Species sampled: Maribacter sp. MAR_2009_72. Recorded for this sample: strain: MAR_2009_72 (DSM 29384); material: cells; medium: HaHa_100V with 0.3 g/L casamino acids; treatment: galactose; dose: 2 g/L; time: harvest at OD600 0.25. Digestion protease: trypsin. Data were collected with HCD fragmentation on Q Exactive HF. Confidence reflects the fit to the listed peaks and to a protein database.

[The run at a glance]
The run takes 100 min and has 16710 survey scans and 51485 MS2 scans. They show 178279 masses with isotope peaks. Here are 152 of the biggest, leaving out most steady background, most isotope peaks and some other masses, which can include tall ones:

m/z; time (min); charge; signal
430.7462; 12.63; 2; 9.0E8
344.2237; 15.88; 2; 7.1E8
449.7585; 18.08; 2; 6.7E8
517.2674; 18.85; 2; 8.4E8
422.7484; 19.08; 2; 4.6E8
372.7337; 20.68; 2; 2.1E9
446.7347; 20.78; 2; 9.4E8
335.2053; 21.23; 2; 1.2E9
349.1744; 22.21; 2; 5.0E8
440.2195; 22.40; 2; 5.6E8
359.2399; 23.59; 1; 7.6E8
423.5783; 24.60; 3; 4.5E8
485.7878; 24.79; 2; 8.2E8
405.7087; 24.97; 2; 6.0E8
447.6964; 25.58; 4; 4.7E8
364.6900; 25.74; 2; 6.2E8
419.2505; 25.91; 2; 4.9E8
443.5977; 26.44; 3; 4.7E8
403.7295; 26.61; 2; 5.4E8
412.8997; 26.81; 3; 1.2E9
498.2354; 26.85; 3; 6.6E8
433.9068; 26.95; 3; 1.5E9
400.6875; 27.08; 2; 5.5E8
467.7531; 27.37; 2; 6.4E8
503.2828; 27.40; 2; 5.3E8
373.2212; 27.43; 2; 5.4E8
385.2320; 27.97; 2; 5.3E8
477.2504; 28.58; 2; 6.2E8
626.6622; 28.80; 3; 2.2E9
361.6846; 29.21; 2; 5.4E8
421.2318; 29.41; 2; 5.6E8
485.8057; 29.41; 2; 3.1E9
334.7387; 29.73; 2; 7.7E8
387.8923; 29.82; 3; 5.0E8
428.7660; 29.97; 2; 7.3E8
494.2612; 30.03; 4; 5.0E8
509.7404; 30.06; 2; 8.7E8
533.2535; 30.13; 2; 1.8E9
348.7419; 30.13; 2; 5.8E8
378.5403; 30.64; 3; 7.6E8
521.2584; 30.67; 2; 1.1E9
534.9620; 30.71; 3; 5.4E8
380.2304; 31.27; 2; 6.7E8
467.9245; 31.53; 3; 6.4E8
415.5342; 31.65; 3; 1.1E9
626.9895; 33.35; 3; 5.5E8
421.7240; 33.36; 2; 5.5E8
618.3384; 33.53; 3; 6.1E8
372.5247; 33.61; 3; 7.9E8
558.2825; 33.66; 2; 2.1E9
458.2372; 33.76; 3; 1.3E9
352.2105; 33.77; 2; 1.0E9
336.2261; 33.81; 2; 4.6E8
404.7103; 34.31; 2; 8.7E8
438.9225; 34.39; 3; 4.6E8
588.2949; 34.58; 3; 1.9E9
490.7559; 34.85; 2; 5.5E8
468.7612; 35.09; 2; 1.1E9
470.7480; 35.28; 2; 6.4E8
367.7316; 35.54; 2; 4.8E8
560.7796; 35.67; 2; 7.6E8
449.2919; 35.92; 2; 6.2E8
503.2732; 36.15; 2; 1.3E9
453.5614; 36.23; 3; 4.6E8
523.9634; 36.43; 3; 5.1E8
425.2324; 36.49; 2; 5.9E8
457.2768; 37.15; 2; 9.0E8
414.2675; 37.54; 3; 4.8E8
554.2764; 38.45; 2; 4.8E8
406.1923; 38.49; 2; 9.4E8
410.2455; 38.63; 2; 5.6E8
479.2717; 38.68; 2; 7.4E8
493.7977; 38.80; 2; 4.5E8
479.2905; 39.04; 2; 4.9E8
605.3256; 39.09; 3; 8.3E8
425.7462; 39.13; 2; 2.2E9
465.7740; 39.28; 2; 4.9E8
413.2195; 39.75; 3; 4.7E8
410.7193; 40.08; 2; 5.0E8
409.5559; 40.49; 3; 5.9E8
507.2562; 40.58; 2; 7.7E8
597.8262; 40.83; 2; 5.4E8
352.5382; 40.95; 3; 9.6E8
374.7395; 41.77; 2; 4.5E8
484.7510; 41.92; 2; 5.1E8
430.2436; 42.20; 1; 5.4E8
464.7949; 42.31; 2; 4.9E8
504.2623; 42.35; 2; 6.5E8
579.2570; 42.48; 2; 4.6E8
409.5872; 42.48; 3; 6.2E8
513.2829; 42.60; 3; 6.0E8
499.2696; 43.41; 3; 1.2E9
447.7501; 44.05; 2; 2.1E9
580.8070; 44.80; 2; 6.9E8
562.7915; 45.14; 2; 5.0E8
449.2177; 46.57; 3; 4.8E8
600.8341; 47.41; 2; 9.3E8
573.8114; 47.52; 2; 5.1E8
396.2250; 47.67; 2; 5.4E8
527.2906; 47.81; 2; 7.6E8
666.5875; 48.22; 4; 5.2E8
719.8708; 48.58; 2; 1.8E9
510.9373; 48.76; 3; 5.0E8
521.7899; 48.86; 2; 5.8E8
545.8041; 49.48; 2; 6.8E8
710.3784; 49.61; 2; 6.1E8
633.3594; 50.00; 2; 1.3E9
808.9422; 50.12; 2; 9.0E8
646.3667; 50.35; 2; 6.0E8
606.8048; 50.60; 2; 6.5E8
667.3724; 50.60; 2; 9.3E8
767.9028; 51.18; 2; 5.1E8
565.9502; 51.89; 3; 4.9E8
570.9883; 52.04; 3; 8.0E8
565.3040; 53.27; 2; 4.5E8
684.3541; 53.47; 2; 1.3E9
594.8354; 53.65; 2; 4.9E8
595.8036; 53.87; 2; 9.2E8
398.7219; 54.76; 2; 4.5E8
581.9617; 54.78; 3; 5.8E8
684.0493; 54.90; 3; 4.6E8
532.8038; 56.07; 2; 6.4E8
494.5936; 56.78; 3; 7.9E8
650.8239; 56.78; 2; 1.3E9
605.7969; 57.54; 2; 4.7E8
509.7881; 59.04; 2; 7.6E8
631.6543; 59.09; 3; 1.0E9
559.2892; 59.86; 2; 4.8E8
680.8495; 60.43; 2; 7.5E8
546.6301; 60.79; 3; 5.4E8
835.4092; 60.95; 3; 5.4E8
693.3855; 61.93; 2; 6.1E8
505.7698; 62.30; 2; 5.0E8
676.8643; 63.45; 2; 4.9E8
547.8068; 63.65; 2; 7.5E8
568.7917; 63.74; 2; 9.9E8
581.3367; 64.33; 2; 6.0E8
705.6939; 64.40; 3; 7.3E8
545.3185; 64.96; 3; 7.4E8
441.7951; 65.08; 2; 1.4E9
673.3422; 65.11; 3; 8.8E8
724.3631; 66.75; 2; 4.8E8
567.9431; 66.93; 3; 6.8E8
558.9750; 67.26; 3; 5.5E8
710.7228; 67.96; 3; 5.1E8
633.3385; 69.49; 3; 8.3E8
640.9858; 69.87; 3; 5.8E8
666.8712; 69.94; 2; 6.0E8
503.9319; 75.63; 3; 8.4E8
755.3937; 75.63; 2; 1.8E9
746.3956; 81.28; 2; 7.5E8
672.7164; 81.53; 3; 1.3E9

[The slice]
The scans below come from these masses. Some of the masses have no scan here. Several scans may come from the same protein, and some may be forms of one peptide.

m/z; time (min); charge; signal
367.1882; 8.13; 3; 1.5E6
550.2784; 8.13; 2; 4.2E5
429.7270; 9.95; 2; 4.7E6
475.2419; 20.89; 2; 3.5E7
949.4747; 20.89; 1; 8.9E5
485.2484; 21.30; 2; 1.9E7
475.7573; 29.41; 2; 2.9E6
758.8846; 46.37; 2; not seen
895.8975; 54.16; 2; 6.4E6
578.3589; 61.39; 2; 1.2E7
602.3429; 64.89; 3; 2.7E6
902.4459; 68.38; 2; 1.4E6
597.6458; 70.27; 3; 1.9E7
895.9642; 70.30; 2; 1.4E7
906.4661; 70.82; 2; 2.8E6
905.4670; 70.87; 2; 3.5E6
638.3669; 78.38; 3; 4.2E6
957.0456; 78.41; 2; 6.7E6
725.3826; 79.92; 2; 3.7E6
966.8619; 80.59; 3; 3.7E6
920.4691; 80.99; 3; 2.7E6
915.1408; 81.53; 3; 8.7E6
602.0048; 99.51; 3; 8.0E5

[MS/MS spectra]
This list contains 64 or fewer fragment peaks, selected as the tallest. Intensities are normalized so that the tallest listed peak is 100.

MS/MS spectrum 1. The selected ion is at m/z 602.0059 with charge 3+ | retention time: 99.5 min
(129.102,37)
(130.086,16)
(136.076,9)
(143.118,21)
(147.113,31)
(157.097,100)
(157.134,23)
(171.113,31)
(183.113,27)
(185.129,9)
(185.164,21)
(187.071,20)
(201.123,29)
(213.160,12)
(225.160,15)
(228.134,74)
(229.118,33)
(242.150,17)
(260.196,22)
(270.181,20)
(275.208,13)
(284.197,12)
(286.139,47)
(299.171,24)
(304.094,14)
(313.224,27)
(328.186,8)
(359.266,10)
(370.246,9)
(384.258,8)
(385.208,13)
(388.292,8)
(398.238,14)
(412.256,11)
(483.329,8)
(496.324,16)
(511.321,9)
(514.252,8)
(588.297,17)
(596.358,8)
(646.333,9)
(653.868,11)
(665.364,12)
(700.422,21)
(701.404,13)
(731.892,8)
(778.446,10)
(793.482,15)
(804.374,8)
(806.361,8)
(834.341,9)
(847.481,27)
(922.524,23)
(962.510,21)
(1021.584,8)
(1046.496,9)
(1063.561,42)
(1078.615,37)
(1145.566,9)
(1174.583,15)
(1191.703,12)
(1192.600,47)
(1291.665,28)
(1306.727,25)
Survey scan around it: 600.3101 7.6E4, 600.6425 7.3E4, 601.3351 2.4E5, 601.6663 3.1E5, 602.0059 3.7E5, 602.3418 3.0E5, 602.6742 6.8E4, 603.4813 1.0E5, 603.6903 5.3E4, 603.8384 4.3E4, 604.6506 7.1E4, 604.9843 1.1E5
Peaks accounted for:
m/z 129.102: a2
m/z 130.086: y1-17
m/z 136.076: imm Y
m/z 147.113: y1
m/z 157.097: b2
m/z 270.181: internal LGV
m/z 275.208: y2
m/z 286.139: b3
m/z 328.186: internal VID
m/z 385.208: b4
m/z 388.292: y3
m/z 596.358: y10(2+)
m/z 653.868: y11(2+)
m/z 701.404: y12-18(2+)
m/z 793.482: y6
m/z 922.524: y7
m/z 1021.584: y8
m/z 1078.615: y9
m/z 1191.703: y10
m/z 1306.727: y11
Suggested sequence: VGEVIDLGVEYEIIKK, probability 0.99

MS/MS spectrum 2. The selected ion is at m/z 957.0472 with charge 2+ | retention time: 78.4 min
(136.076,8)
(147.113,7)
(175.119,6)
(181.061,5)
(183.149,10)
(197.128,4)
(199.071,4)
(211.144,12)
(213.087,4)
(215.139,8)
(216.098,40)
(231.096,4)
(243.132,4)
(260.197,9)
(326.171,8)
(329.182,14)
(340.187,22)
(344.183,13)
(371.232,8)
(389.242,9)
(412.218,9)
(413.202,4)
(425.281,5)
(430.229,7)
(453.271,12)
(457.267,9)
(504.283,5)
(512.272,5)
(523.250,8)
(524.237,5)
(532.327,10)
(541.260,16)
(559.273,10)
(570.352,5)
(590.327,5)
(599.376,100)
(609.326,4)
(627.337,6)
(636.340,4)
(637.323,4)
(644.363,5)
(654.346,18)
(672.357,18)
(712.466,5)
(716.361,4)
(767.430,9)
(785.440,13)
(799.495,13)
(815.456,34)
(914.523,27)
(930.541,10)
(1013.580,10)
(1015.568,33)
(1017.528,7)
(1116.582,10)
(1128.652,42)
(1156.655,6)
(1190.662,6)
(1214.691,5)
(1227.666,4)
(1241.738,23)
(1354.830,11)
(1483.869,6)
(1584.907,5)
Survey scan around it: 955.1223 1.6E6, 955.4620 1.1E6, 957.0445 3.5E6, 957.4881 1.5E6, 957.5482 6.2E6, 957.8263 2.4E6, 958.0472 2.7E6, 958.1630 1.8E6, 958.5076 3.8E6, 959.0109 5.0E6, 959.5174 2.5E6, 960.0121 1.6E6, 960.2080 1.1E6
Peaks accounted for:
m/z 147.113: y1
m/z 183.149: internal IP-28
m/z 197.128: internal LT-18
m/z 199.071: b2-17
m/z 211.144: internal IP
m/z 213.087: internal TE-18
m/z 215.139: internal LT
m/z 216.098: b2
m/z 231.096: internal TE
m/z 243.132: internal EL
m/z 260.197: y2
m/z 326.171: internal LTE-18
m/z 329.182: b3
m/z 340.187: internal PIE
m/z 344.183: internal LTE
m/z 371.232: y3-18
m/z 389.242: y3
m/z 412.218: b4-18
m/z 413.202: b4-17
m/z 430.229: b4
m/z 453.271: internal IPIE
m/z 457.267: internal LTEL
m/z 541.260: b5-18
m/z 559.273: b5
m/z 599.376: y5
m/z 644.363: a6
m/z 654.346: b6-18
m/z 672.357: b6
m/z 712.466: y6
m/z 767.430: b7-18
m/z 785.440: b7
m/z 799.495: y7
m/z 914.523: y8
m/z 1015.568: y9
m/z 1128.652: y10
m/z 1241.738: y11
m/z 1354.830: y12
m/z 1483.869: y13
m/z 1584.907: y14
Suggested sequence: SQLTELIITDSIPIEIK, probability 0.99

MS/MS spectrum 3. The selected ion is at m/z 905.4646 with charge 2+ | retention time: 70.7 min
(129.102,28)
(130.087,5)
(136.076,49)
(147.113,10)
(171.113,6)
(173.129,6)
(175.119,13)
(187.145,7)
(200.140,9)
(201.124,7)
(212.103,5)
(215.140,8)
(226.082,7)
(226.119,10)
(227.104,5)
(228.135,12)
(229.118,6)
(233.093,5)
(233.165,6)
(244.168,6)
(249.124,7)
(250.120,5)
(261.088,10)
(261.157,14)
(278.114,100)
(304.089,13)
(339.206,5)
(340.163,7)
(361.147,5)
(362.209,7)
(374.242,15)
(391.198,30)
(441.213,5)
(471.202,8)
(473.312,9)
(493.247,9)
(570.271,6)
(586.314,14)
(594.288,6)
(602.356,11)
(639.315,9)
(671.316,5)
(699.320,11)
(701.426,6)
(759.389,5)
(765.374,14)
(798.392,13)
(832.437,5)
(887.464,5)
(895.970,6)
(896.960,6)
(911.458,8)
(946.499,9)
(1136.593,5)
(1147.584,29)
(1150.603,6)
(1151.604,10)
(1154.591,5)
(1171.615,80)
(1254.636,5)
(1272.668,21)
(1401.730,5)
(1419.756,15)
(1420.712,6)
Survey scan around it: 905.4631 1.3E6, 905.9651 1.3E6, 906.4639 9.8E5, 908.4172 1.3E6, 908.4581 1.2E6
Peaks accounted for:
m/z 129.102: y1-18
m/z 130.087: y1-17
m/z 136.076: imm Y
m/z 147.113: y1
m/z 200.140: internal NL-28
m/z 201.124: internal VE-28
m/z 226.119: internal PQ
m/z 228.135: internal NL
m/z 229.118: internal VE
m/z 249.124: internal FT
m/z 250.120: a2
m/z 261.088: b2-17
m/z 261.157: y2
m/z 278.114: b2
m/z 340.163: internal PQN
m/z 362.209: internal LFT
m/z 374.242: y3
m/z 391.198: b3
m/z 441.213: internal TPQN
m/z 471.202: internal PQNM
m/z 473.312: y4
m/z 570.271: internal PQNMV
m/z 586.314: y10(2+)
m/z 602.356: y5
m/z 639.315: b5
m/z 699.320: internal PQNMVE
m/z 701.426: y6
m/z 896.960: precursor-17(2+)
m/z 946.499: y8
m/z 1154.591: y10-17
m/z 1171.615: y10
m/z 1254.636: y11-18
m/z 1272.668: y11
m/z 1401.730: y12-18
m/z 1419.756: y12
Suggested sequence: YNLFTPQNMVEVLNK, probability 0.99

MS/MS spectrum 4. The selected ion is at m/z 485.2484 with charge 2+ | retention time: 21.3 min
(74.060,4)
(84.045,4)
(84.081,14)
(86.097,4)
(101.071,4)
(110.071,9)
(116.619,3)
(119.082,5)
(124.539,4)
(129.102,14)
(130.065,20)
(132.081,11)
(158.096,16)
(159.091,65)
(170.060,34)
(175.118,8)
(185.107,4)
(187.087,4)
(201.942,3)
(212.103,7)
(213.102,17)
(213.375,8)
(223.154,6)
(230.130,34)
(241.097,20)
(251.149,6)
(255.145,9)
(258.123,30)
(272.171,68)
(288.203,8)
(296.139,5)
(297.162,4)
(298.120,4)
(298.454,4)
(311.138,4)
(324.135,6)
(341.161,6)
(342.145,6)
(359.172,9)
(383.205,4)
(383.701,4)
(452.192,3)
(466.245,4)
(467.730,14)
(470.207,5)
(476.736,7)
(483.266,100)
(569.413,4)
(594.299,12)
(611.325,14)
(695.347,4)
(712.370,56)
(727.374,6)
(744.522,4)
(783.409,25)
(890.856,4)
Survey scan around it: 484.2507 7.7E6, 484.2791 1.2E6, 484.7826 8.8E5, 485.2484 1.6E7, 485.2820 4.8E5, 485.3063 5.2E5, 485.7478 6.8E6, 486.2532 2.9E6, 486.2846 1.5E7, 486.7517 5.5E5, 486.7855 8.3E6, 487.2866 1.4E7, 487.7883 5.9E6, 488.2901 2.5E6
Peaks accounted for:
m/z 74.060: imm T
m/z 84.045: imm Q-17
m/z 101.071: imm Q
m/z 159.091: imm W
m/z 175.118: y1
m/z 212.103: internal PN
m/z 230.130: a2
m/z 255.145: y2-17
m/z 258.123: b2
m/z 272.171: y2
m/z 341.161: b3-18
m/z 359.172: b3
m/z 383.205: y7-18(2+)
m/z 470.207: b4-17
m/z 476.736: precursor-17(2+)
m/z 483.266: y4
m/z 594.299: y5-17
m/z 611.325: y5
m/z 695.347: y6-17
m/z 712.370: y6
m/z 783.409: y7
Suggested sequence: WATQPNPR, probability 0.99

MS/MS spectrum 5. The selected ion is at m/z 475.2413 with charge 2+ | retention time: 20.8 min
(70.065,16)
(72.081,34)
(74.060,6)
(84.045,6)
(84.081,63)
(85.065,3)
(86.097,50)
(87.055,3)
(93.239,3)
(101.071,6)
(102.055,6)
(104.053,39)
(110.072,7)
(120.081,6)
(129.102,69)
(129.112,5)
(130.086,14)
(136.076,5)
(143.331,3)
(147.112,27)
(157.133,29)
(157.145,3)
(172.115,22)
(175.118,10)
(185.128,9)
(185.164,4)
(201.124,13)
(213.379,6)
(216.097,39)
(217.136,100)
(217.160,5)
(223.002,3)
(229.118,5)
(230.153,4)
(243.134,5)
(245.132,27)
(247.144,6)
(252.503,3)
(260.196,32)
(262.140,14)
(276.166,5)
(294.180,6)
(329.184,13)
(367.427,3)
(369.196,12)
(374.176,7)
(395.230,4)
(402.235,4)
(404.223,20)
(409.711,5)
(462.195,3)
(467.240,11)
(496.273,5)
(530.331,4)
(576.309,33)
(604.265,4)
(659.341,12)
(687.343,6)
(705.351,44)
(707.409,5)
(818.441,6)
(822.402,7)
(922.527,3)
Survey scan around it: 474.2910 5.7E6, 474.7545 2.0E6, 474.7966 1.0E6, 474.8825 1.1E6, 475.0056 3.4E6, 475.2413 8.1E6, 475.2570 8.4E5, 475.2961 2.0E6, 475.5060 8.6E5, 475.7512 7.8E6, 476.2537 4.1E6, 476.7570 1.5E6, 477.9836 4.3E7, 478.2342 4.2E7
Peaks accounted for:
m/z 74.060: imm T
m/z 84.045: imm E-18
m/z 86.097: imm L/I
m/z 102.055: imm E
m/z 104.053: imm M
m/z 129.112: imm R
m/z 175.118: y1
m/z 217.136: a2
m/z 245.132: b2
m/z 276.166: y2
m/z 374.176: b3
m/z 404.223: y4
m/z 576.309: y6
m/z 687.343: y7-18
m/z 705.351: y7
m/z 818.441: y8
Suggested sequence: MLETAGATR, probability 0.99

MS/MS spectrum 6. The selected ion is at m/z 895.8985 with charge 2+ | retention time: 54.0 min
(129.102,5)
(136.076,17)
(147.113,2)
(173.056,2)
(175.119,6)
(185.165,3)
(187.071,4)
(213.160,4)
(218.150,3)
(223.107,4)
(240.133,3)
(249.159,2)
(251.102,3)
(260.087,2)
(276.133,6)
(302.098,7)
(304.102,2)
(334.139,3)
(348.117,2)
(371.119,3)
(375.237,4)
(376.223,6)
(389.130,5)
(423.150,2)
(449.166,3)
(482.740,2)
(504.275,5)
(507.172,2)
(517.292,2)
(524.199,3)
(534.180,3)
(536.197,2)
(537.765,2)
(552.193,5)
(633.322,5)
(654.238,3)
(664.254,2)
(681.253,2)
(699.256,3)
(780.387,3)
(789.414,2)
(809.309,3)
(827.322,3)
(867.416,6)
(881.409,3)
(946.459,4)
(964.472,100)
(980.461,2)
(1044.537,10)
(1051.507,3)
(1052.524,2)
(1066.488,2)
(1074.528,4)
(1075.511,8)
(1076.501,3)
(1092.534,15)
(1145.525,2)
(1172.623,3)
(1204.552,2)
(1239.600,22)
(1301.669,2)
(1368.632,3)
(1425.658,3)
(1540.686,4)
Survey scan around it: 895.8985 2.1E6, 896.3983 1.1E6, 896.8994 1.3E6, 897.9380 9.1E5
Peaks accounted for:
m/z 136.076: imm Y
m/z 173.056: internal DG
m/z 175.119: y1
m/z 187.071: internal GE
m/z 223.107: a2
m/z 251.102: b2
m/z 260.087: internal SDG
m/z 276.133: internal FQ
m/z 302.098: internal DGE
m/z 334.139: internal GEF
m/z 348.117: b3-18
m/z 375.237: y3
m/z 389.130: internal SDGE
m/z 423.150: b4
m/z 449.166: internal DGEF
m/z 482.740: y8(2+)
m/z 504.275: y4
m/z 524.199: a5
m/z 534.180: b5-18
m/z 537.765: y9-18(2+)
m/z 552.193: b5
m/z 633.322: y5
m/z 681.253: b6-18
m/z 699.256: b6
m/z 780.387: y6
m/z 809.309: b7-18
m/z 827.322: b7
m/z 867.416: y7
m/z 946.459: y8-18
m/z 964.472: y8
m/z 1074.528: y9-18
m/z 1075.511: y9-17
m/z 1092.534: y9
m/z 1239.600: y10
m/z 1368.632: y11
m/z 1425.658: y12
m/z 1540.686: y13
Suggested sequence: YSDGEFQPSFEESIR, probability 0.99

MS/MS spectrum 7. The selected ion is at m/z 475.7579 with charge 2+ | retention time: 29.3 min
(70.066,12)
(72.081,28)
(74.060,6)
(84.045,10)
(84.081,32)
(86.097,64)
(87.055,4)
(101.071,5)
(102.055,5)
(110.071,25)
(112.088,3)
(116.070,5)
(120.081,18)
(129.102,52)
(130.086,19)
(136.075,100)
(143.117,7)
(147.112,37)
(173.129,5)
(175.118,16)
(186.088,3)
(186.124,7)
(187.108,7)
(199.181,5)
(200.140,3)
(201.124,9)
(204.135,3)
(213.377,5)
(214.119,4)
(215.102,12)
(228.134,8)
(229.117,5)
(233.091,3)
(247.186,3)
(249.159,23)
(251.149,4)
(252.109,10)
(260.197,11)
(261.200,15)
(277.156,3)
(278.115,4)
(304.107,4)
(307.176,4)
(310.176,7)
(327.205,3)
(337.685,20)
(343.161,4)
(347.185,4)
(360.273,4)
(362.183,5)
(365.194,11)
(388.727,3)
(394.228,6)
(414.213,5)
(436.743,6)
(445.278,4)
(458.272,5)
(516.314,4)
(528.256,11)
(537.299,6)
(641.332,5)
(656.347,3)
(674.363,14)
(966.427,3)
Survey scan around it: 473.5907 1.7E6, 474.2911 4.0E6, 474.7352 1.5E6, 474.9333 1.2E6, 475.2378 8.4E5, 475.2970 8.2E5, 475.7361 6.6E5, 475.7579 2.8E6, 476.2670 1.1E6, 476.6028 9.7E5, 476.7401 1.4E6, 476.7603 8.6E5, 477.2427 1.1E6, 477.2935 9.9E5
Peaks accounted for:
m/z 84.045: imm E-18
m/z 84.081: imm K-17
m/z 86.097: imm L/I
m/z 87.055: imm N
m/z 102.055: imm E
m/z 112.088: imm R-17
m/z 129.102: y1-18
m/z 130.086: y1-17
m/z 136.075: imm Y
m/z 147.112: y1
m/z 310.176: y2
m/z 414.213: b4
m/z 528.256: b5
m/z 537.299: y4
m/z 641.332: b6
Suggested sequence: REGANLYK, probability 0.50

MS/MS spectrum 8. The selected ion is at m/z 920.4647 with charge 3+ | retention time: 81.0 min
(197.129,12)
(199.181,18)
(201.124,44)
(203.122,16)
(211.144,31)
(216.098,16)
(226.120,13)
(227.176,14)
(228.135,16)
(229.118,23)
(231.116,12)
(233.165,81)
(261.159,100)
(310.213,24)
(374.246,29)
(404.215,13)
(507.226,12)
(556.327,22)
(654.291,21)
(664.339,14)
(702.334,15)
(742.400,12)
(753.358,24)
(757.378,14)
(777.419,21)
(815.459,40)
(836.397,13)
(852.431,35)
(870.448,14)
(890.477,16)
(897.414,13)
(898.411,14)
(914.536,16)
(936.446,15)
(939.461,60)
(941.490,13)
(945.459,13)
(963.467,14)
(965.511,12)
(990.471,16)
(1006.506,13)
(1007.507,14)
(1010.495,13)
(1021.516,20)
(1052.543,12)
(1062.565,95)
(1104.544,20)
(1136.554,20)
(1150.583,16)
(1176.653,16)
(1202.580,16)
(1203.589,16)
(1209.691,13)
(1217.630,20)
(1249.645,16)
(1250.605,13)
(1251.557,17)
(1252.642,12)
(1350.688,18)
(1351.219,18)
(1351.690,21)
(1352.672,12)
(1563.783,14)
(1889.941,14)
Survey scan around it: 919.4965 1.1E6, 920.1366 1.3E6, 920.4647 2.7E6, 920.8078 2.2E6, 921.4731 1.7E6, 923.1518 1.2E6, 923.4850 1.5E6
Peaks accounted for:
m/z 201.124: y2-17
m/z 233.165: a2
m/z 261.159: b2
m/z 374.246: b3
m/z 404.215: y4
m/z 664.339: y6
m/z 777.419: y7
m/z 936.446: y17-18(2+)
m/z 945.459: y17(2+)
m/z 1104.544: y21-64(2+)
m/z 1136.554: y21(2+)
m/z 1150.583: y10
m/z 1217.630: y11-64
m/z 1249.645: b12
m/z 1889.941: y17
Suggested sequence: IFLIGSTHPGPEN(deam)LMEMLLM(ox)IDAAK selected as M+1, probability 0.60

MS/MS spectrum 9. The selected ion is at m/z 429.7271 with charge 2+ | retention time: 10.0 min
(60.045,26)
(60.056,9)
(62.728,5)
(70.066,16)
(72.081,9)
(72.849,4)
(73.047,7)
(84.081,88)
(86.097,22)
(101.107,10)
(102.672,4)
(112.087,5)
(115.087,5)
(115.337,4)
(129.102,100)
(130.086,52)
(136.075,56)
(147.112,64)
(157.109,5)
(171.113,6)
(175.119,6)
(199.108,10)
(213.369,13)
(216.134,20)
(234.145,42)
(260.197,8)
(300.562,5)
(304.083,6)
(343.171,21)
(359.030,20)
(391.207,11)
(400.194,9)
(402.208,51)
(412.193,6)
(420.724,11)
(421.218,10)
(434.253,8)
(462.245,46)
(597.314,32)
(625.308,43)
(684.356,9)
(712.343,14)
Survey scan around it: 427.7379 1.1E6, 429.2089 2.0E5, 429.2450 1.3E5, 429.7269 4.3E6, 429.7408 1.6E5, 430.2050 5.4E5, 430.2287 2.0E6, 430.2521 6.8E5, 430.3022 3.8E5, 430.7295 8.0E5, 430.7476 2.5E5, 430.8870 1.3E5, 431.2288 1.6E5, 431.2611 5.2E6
Peaks accounted for:
m/z 60.045: imm S
m/z 84.081: imm K-17
m/z 101.107: imm K
m/z 112.087: imm R-17
m/z 129.102: y1-18
m/z 130.086: y1-17
m/z 136.075: imm Y
m/z 147.112: y1
m/z 216.134: y2-18
m/z 234.145: y2
m/z 391.207: b3
m/z 420.724: precursor-18(2+)
m/z 434.253: a4
m/z 462.245: b4
m/z 597.314: a5
m/z 625.308: b5
m/z 712.343: b6
Suggested sequence: RAYAYSK, probability 0.65

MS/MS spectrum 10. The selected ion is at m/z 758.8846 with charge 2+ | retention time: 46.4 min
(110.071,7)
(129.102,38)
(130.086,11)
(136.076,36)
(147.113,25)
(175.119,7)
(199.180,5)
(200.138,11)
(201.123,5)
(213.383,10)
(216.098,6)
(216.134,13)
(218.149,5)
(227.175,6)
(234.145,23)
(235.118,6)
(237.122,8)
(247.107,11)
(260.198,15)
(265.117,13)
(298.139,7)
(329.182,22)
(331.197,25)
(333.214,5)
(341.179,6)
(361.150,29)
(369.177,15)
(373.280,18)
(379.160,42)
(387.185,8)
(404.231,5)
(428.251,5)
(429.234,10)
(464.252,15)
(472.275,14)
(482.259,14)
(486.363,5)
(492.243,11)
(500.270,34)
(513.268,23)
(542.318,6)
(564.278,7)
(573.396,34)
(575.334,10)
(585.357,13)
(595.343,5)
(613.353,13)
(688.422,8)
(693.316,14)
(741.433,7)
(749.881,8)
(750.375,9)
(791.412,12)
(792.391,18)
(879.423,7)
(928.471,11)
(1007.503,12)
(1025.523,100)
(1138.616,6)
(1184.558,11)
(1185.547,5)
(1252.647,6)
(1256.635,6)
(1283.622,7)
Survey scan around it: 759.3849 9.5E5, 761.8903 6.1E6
Peaks accounted for:
m/z 110.071: imm H
m/z 129.102: y1-18
m/z 130.086: y1-17
m/z 136.076: imm Y
m/z 147.113: y1
m/z 216.098: internal TN
m/z 216.134: y2-18
m/z 234.145: y2
m/z 235.118: internal PH
m/z 237.122: a2
m/z 247.107: b2-18
m/z 265.117: b2
m/z 329.182: internal TNL
m/z 333.214: y3
m/z 361.150: b3-18
m/z 379.160: b3
m/z 429.234: internal IEVS
m/z 464.252: a4
m/z 492.243: b4
m/z 513.268: y9(2+)
m/z 564.278: internal PHTDI
m/z 575.334: y5
m/z 693.316: internal PHTDIE
m/z 749.881: precursor-18(2+)
m/z 750.375: precursor-17(2+)
m/z 791.412: y7
m/z 928.471: y8
m/z 1007.503: y9-18
m/z 1025.523: y9
m/z 1138.616: y10
m/z 1184.558: b10
m/z 1252.647: y11
m/z 1283.622: b11
Suggested sequence: YTNLPHTDIEVSK, probability 0.99

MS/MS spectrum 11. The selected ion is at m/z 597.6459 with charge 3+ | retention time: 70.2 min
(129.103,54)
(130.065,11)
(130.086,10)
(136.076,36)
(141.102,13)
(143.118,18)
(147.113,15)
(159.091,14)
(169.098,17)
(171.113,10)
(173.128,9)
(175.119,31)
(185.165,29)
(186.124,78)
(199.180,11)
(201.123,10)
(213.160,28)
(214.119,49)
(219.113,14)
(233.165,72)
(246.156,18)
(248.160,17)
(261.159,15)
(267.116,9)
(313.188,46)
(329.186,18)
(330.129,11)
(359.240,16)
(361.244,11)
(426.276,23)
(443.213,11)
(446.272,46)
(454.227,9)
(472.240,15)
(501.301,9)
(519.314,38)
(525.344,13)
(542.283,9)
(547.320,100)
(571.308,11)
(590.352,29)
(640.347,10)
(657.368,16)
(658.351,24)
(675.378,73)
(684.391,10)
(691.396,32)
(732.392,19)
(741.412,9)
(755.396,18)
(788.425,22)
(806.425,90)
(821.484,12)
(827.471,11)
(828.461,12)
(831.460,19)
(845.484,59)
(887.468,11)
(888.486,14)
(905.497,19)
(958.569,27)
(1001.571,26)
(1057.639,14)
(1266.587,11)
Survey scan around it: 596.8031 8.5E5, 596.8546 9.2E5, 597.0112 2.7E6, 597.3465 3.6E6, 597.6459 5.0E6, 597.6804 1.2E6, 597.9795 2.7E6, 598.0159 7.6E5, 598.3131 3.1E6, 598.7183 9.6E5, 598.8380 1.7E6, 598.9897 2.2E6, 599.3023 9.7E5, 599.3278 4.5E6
Peaks accounted for:
m/z 129.103: y1-18
m/z 130.086: y1-17
m/z 147.113: y1
m/z 186.124: a2
m/z 214.119: b2
m/z 248.160: y2
m/z 313.188: b3
m/z 330.129: internal VDD
m/z 361.244: y3
m/z 426.276: b4
m/z 443.213: internal LVDD
m/z 501.301: y5-18
m/z 519.314: y5
m/z 525.344: b5
m/z 590.352: y6
m/z 691.396: y7
m/z 755.396: b7
m/z 788.425: y8-18
m/z 806.425: y8
m/z 905.497: y9
m/z 1266.587: y12
Suggested sequence: NVVLVDDMVDTAGTLTK, probability 0.99
Likely also present: FLDDKLVLGLQTSIAR/3 at m/z 597.01, with y1 175.119, y2 246.156, b2 261.159, y3 359.240, y4 446.272, y5 547.320, y6 675.378, b6 732.392, b7 831.460, y8 845.484, y9 958.569, b9 1001.571, y10 1057.639

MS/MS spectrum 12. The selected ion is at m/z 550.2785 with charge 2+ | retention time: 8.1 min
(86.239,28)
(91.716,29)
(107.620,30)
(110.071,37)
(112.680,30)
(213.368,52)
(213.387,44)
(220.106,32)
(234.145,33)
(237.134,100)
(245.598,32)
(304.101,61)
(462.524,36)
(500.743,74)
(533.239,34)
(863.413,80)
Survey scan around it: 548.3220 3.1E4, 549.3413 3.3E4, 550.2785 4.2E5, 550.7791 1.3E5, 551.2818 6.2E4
Peaks accounted for:
m/z 110.071: imm H
m/z 234.145: y2
m/z 237.134: b2
m/z 500.743: y9(2+)
m/z 863.413: y8
Suggested sequence: VHNNNSISSK, probability 0.90

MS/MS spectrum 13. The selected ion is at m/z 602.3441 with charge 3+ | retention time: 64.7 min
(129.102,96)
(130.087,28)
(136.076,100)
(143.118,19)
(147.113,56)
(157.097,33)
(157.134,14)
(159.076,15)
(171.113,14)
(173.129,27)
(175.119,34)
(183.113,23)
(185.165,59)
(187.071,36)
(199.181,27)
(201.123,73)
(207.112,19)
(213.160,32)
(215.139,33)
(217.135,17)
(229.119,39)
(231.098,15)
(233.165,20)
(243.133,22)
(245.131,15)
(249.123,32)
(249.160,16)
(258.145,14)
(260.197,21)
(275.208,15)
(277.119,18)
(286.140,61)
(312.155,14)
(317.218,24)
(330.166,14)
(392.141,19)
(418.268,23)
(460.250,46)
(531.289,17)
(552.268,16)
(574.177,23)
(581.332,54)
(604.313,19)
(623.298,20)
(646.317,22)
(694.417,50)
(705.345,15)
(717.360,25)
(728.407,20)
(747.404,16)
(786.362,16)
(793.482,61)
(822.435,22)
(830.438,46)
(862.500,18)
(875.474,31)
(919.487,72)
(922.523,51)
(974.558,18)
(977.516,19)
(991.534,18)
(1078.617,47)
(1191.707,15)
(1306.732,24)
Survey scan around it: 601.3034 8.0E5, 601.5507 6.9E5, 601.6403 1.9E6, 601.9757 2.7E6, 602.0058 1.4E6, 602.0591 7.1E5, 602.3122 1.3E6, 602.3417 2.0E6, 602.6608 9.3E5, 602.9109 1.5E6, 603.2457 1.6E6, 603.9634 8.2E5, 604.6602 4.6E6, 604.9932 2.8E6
Peaks accounted for:
m/z 129.102: a2
m/z 130.087: y1-17
m/z 136.076: imm Y
m/z 147.113: y1
m/z 157.097: b2
m/z 258.145: a3
m/z 275.208: y2
m/z 286.140: b3
m/z 793.482: y6
m/z 922.523: y7
m/z 1078.617: y9
m/z 1191.707: y10
m/z 1306.732: y11
Suggested sequence: VGEVIDLGVEYEIIKK selected as M+1, probability 0.99

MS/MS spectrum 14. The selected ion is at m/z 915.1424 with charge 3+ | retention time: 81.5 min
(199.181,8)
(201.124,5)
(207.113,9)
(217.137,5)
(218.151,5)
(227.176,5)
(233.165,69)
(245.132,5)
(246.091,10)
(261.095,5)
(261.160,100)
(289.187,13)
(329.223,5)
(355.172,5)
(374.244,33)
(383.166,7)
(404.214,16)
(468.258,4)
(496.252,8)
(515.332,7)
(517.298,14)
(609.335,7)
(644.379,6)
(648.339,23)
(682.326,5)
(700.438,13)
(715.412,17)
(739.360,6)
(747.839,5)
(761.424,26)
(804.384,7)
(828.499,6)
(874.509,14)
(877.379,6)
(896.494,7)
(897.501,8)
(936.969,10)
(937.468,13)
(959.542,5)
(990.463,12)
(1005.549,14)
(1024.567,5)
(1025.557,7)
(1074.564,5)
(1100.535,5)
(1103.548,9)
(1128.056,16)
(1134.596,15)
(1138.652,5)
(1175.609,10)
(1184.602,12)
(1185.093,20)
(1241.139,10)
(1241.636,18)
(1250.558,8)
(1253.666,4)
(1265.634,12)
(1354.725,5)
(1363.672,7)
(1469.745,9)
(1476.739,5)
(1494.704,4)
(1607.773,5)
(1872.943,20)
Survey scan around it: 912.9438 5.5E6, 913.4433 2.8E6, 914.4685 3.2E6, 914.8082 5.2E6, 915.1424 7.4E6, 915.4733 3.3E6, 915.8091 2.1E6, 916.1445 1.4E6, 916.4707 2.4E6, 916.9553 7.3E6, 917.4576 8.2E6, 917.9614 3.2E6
Peaks accounted for:
m/z 199.181: internal II-28
m/z 201.124: y2-17
m/z 217.137: internal LM-28
m/z 218.151: y2
m/z 227.176: internal II
m/z 233.165: a2
m/z 245.132: internal LM
m/z 261.160: b2
m/z 289.187: y3
m/z 374.244: b3
m/z 383.166: internal GSTH
m/z 404.214: y4
m/z 517.298: y5
m/z 648.339: y6
m/z 761.424: y7
m/z 874.509: y8
m/z 936.969: y17(2+)
m/z 937.468: y17(2+) iso1
m/z 1005.549: y9
m/z 1128.056: y21(2+)
m/z 1134.596: y10
m/z 1184.602: y22(2+)
m/z 1241.139: y23(2+)
m/z 1241.636: y23(2+) iso1
m/z 1265.634: y11
m/z 1872.943: y17
Suggested sequence: IFIIGSTHPGPENLMEMLLMIDAAK selected as M+2, probability 0.70; IFLIGSTHPGPENLMEMLLMIDAAK selected as M+2, probability 0.30

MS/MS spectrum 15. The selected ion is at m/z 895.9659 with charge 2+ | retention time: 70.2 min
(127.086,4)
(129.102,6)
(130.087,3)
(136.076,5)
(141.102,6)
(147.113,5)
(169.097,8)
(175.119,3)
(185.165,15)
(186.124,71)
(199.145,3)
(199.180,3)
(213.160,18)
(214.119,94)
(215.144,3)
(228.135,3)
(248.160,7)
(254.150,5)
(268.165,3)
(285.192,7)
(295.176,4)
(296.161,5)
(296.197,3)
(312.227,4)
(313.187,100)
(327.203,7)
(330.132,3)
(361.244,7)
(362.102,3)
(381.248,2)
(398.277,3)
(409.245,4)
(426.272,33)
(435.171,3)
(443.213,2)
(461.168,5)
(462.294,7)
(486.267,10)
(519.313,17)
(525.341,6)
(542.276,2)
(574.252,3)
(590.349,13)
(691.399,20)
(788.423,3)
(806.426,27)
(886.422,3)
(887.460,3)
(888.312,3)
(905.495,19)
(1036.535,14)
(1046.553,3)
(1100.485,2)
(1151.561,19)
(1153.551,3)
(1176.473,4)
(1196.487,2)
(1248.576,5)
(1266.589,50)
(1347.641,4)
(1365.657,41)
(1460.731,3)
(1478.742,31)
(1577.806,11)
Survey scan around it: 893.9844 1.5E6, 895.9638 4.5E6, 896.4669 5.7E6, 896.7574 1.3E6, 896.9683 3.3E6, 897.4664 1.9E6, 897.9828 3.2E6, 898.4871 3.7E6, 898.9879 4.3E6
The same neutral mass as scan 11, in a different charge state and at about the same time. Shared peaks include that scan's y2, y3, y5, y6, y7, y8, y9 and y12.
Peaks accounted for:
m/z 129.102: y1-18
m/z 130.087: y1-17
m/z 147.113: y1
m/z 185.165: internal VL-28
m/z 186.124: a2
m/z 199.145: internal VV
m/z 213.160: internal VL
m/z 214.119: b2
m/z 248.160: y2
m/z 285.192: a3
m/z 295.176: b3-18
m/z 296.161: b3-17
m/z 312.227: internal VVL
m/z 313.187: b3
m/z 330.132: internal VDD
m/z 361.244: y3
m/z 362.102: internal DDM
m/z 398.277: a4
m/z 409.245: b4-17
m/z 426.272: b4
m/z 443.213: internal LVDD
m/z 461.168: internal VDDM
m/z 462.294: y4
m/z 519.313: y5
m/z 525.341: b5
m/z 590.349: y6
m/z 691.399: y7
m/z 806.426: y8
m/z 905.495: y9
m/z 1036.535: y10
m/z 1151.561: y11
m/z 1248.576: y12-18
m/z 1266.589: y12
m/z 1347.641: y13-18
m/z 1365.657: y13
m/z 1460.731: y14-18
m/z 1478.742: y14
m/z 1577.806: y15
Suggested sequence: NVVLVDDMVDTAGTLTK, probability 0.99

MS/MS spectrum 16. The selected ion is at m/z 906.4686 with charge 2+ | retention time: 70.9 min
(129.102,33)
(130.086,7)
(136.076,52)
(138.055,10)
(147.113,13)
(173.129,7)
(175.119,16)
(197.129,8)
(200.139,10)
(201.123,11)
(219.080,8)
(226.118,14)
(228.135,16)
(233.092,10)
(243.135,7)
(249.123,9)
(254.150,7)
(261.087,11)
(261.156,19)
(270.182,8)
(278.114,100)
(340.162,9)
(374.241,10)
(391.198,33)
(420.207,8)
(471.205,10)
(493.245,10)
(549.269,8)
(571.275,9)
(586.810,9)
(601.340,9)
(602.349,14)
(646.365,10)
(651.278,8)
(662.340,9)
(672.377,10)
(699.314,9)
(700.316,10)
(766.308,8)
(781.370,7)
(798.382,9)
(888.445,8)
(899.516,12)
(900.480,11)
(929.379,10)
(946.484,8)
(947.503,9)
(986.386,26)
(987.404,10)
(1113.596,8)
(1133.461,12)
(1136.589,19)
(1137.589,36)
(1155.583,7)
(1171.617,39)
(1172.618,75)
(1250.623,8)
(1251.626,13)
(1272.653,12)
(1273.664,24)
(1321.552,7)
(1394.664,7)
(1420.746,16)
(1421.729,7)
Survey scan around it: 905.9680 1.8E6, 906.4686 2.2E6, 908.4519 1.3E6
Peaks accounted for:
m/z 129.102: y1-18
m/z 130.086: y1-17
m/z 136.076: imm Y
m/z 147.113: y1
m/z 261.087: b2-17
m/z 261.156: y2
m/z 278.114: b2
m/z 340.162: internal PQN
m/z 374.241: y3
m/z 391.198: b3
m/z 471.205: internal PQNM
m/z 602.349: y5
m/z 699.314: internal PQNMVE
m/z 700.316: internal PQNMVE iso1
m/z 1171.617: y10
m/z 1172.618: y10 iso1
m/z 1272.653: y11
m/z 1273.664: y11 iso1
Suggested sequence: YNLFTPQNMVEVLNK selected as M+2, probability 0.80; YNLFTPQN(deam)MVEVLNK selected as M+1, probability 0.15

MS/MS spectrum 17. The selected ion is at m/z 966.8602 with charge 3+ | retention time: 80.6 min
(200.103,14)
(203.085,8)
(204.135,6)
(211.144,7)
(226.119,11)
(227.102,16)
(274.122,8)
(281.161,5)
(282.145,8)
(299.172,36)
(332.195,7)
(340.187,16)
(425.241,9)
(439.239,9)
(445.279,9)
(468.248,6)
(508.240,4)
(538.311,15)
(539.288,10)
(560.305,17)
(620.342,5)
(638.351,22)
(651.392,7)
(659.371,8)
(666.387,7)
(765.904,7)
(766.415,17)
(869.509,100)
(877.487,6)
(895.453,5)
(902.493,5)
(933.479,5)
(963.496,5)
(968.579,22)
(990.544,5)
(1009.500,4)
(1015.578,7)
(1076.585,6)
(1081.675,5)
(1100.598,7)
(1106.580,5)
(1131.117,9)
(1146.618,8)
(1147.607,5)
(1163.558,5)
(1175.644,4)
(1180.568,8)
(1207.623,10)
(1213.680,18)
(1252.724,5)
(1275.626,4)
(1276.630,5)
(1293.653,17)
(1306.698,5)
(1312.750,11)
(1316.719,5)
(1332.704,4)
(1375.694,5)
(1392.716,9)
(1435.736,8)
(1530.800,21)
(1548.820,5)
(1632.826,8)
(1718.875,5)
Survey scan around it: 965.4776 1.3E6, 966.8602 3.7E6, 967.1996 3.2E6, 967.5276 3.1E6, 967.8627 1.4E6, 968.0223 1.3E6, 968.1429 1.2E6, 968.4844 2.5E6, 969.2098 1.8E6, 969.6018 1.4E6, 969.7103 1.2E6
Peaks accounted for:
m/z 200.103: b2
m/z 204.135: y2
m/z 211.144: internal IP
m/z 227.102: internal PE
m/z 281.161: b3-18
m/z 282.145: b3-17
m/z 299.172: b3
m/z 332.195: y3
m/z 340.187: internal PEI
m/z 425.241: internal PLVD
m/z 439.239: internal IPPM
m/z 445.279: y4
m/z 508.240: b5-17
m/z 560.305: y5
m/z 620.342: b6-18
m/z 638.351: b6
m/z 651.392: internal PPMLVL
m/z 659.371: y6
m/z 666.387: internal PLVDLQ
m/z 869.509: y8
m/z 963.496: b9
m/z 968.579: y9
m/z 1076.585: b10
m/z 1081.675: y10
m/z 1131.117: y21(2+)
m/z 1175.644: b11
m/z 1252.724: y12
Suggested sequence: QAVPEIPPMLVLDENGNLVPLVDLQGK, probability 0.99

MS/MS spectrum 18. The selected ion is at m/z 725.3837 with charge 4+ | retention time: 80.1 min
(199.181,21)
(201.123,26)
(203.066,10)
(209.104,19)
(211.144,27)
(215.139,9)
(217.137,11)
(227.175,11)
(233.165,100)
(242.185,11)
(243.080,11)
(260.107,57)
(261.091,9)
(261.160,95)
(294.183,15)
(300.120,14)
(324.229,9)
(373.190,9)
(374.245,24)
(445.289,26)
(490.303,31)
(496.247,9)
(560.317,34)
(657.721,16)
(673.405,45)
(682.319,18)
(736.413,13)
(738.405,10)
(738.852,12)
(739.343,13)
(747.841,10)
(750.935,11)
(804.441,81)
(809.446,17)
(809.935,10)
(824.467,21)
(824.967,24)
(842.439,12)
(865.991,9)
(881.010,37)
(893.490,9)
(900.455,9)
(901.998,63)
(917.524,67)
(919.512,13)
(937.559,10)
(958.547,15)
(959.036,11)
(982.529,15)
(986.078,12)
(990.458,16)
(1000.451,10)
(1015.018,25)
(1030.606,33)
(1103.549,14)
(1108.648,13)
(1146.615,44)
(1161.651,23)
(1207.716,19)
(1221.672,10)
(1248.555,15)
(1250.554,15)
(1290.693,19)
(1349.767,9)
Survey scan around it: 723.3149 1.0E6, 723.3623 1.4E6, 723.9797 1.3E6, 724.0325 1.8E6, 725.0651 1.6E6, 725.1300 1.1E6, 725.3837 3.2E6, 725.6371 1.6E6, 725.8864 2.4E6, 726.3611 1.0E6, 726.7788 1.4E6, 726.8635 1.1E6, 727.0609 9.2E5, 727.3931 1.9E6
Peaks accounted for:
m/z 233.165: a2
m/z 261.160: b2
m/z 374.245: b3
m/z 445.289: y4
m/z 560.317: y5
m/z 673.405: y6
m/z 804.441: y7
m/z 917.524: y8
m/z 1015.018: y18(2+)
m/z 1030.606: y9
m/z 1161.651: y10
m/z 1290.693: y11
Suggested sequence: IFIIGSTHPGPENLMEMLLMIDAAKR selected as M+1, probability 0.65; IFLIGSTHPGPENLMEMLLMIDAAKR selected as M+1, probability 0.25

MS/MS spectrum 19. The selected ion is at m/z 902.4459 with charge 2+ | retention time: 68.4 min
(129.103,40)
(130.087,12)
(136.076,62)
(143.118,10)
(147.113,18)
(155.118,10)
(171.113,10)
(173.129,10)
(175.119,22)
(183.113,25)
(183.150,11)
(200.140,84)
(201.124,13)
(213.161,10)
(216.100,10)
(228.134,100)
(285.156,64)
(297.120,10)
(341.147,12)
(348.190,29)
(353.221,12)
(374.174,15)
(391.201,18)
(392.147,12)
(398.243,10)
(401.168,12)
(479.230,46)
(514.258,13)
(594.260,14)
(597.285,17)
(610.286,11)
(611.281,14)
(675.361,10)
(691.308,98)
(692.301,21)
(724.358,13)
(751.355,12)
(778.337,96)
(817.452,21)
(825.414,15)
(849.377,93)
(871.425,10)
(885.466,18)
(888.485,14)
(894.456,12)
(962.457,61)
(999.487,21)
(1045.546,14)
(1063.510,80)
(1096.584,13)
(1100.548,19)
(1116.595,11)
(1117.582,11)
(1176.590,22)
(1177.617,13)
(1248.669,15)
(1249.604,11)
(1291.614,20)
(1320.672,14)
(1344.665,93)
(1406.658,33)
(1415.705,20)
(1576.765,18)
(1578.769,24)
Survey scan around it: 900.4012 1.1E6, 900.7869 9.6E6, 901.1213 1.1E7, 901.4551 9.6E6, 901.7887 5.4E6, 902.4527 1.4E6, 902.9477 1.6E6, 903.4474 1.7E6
Peaks accounted for:
m/z 129.103: y1-18
m/z 130.087: y1-17
m/z 143.118: internal LG-28
m/z 147.113: y1
m/z 171.113: internal LG
m/z 200.140: a2
m/z 228.134: b2
m/z 285.156: b3
m/z 348.190: y4
m/z 398.243: b4
m/z 401.168: internal GLDN(deam)
m/z 479.230: y5
m/z 594.260: y6
m/z 610.286: b6-18
m/z 691.308: y7
m/z 724.358: b7-17
m/z 751.355: y15-18(2+)
m/z 778.337: y8
m/z 825.414: b8-17
m/z 849.377: y9
m/z 962.457: y10
m/z 1063.510: y11
m/z 1176.590: y12
m/z 1291.614: y13
m/z 1406.658: y14
m/z 1576.765: y16
Suggested sequence: NLGLDN(deam)LTLASPDMGGSK, probability 0.95

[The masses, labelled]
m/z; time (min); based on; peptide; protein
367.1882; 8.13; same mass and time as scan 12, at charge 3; VHNNNSISSK; ribose-phosphate diphosphokinase (A0ABU7IQX4)
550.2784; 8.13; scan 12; VHNNNSISSK; ribose-phosphate diphosphokinase (A0ABU7IQX4)
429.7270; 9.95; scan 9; RAYAYSK (uncertain); ribose-phosphate diphosphokinase (A0ABU7IQX4), if the peptide is right
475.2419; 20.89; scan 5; MLETAGATR; ribose-phosphate diphosphokinase (A0ABU7IQX4)
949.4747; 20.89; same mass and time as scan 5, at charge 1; MLETAGATR; ribose-phosphate diphosphokinase (A0ABU7IQX4)
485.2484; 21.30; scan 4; WATQPNPR; -
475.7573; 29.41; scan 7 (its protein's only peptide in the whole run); REGANLYK (uncertain); Molecular chaperone DnaJ (A0A223VBP3), if the peptide is right (rests on one peptide)
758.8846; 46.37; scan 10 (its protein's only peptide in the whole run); YTNLPHTDIEVSK; NADP(H)-dependent aldo-keto reductase (A0ABU7IRA9) (rests on one peptide)
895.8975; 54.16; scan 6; YSDGEFQPSFEESIR; ribose-phosphate diphosphokinase (A0ABU7IQX4)
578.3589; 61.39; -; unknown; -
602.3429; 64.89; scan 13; VGEVIDLGVEYEIIKK selected as M+1; -
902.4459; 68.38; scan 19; NLGLDN(deam)LTLASPDMGGSK; ribose-phosphate diphosphokinase (A0ABU7IQX4)
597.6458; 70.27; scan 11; NVVLVDDMVDTAGTLTK; ribose-phosphate diphosphokinase (A0ABU7IQX4)
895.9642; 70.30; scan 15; NVVLVDDMVDTAGTLTK; ribose-phosphate diphosphokinase (A0ABU7IQX4)
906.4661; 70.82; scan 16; YNLFTPQNMVEVLNK selected as M+2 (uncertain); -
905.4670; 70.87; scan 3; YNLFTPQNMVEVLNK; -
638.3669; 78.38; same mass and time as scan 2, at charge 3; SQLTELIITDSIPIEIK; ribose-phosphate diphosphokinase (A0ABU7IQX4)
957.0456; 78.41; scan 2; SQLTELIITDSIPIEIK; ribose-phosphate diphosphokinase (A0ABU7IQX4)
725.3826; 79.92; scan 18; IFIIGSTHPGPENLMEMLLMIDAAKR selected as M+1 (I or L uncertain); a variant or close relative of ribose-phosphate diphosphokinase (A0ABU7IQX4)
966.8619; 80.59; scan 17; QAVPEIPPMLVLDENGNLVPLVDLQGK; -
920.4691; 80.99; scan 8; IFLIGSTHPGPEN(deam)LMEMLLM(ox)IDAAK selected as M+1 (uncertain); a variant or close relative of ribose-phosphate diphosphokinase (A0ABU7IQX4), if the peptide is right
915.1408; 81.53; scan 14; IFIIGSTHPGPENLMEMLLMIDAAK selected as M+2 (I or L uncertain); a variant or close relative of ribose-phosphate diphosphokinase (A0ABU7IQX4)
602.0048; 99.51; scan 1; VGEVIDLGVEYEIIKK; -

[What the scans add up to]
- Scans 2, 5, 6, 11, 12, 14, 15, 18 and 19: 8 peptides of ribose-phosphate diphosphokinase (V1I91_02675, A0ABU7IQX4, Maribacter cobaltidurans) or of its close relatives. Scans 8 and 9 may belong here too.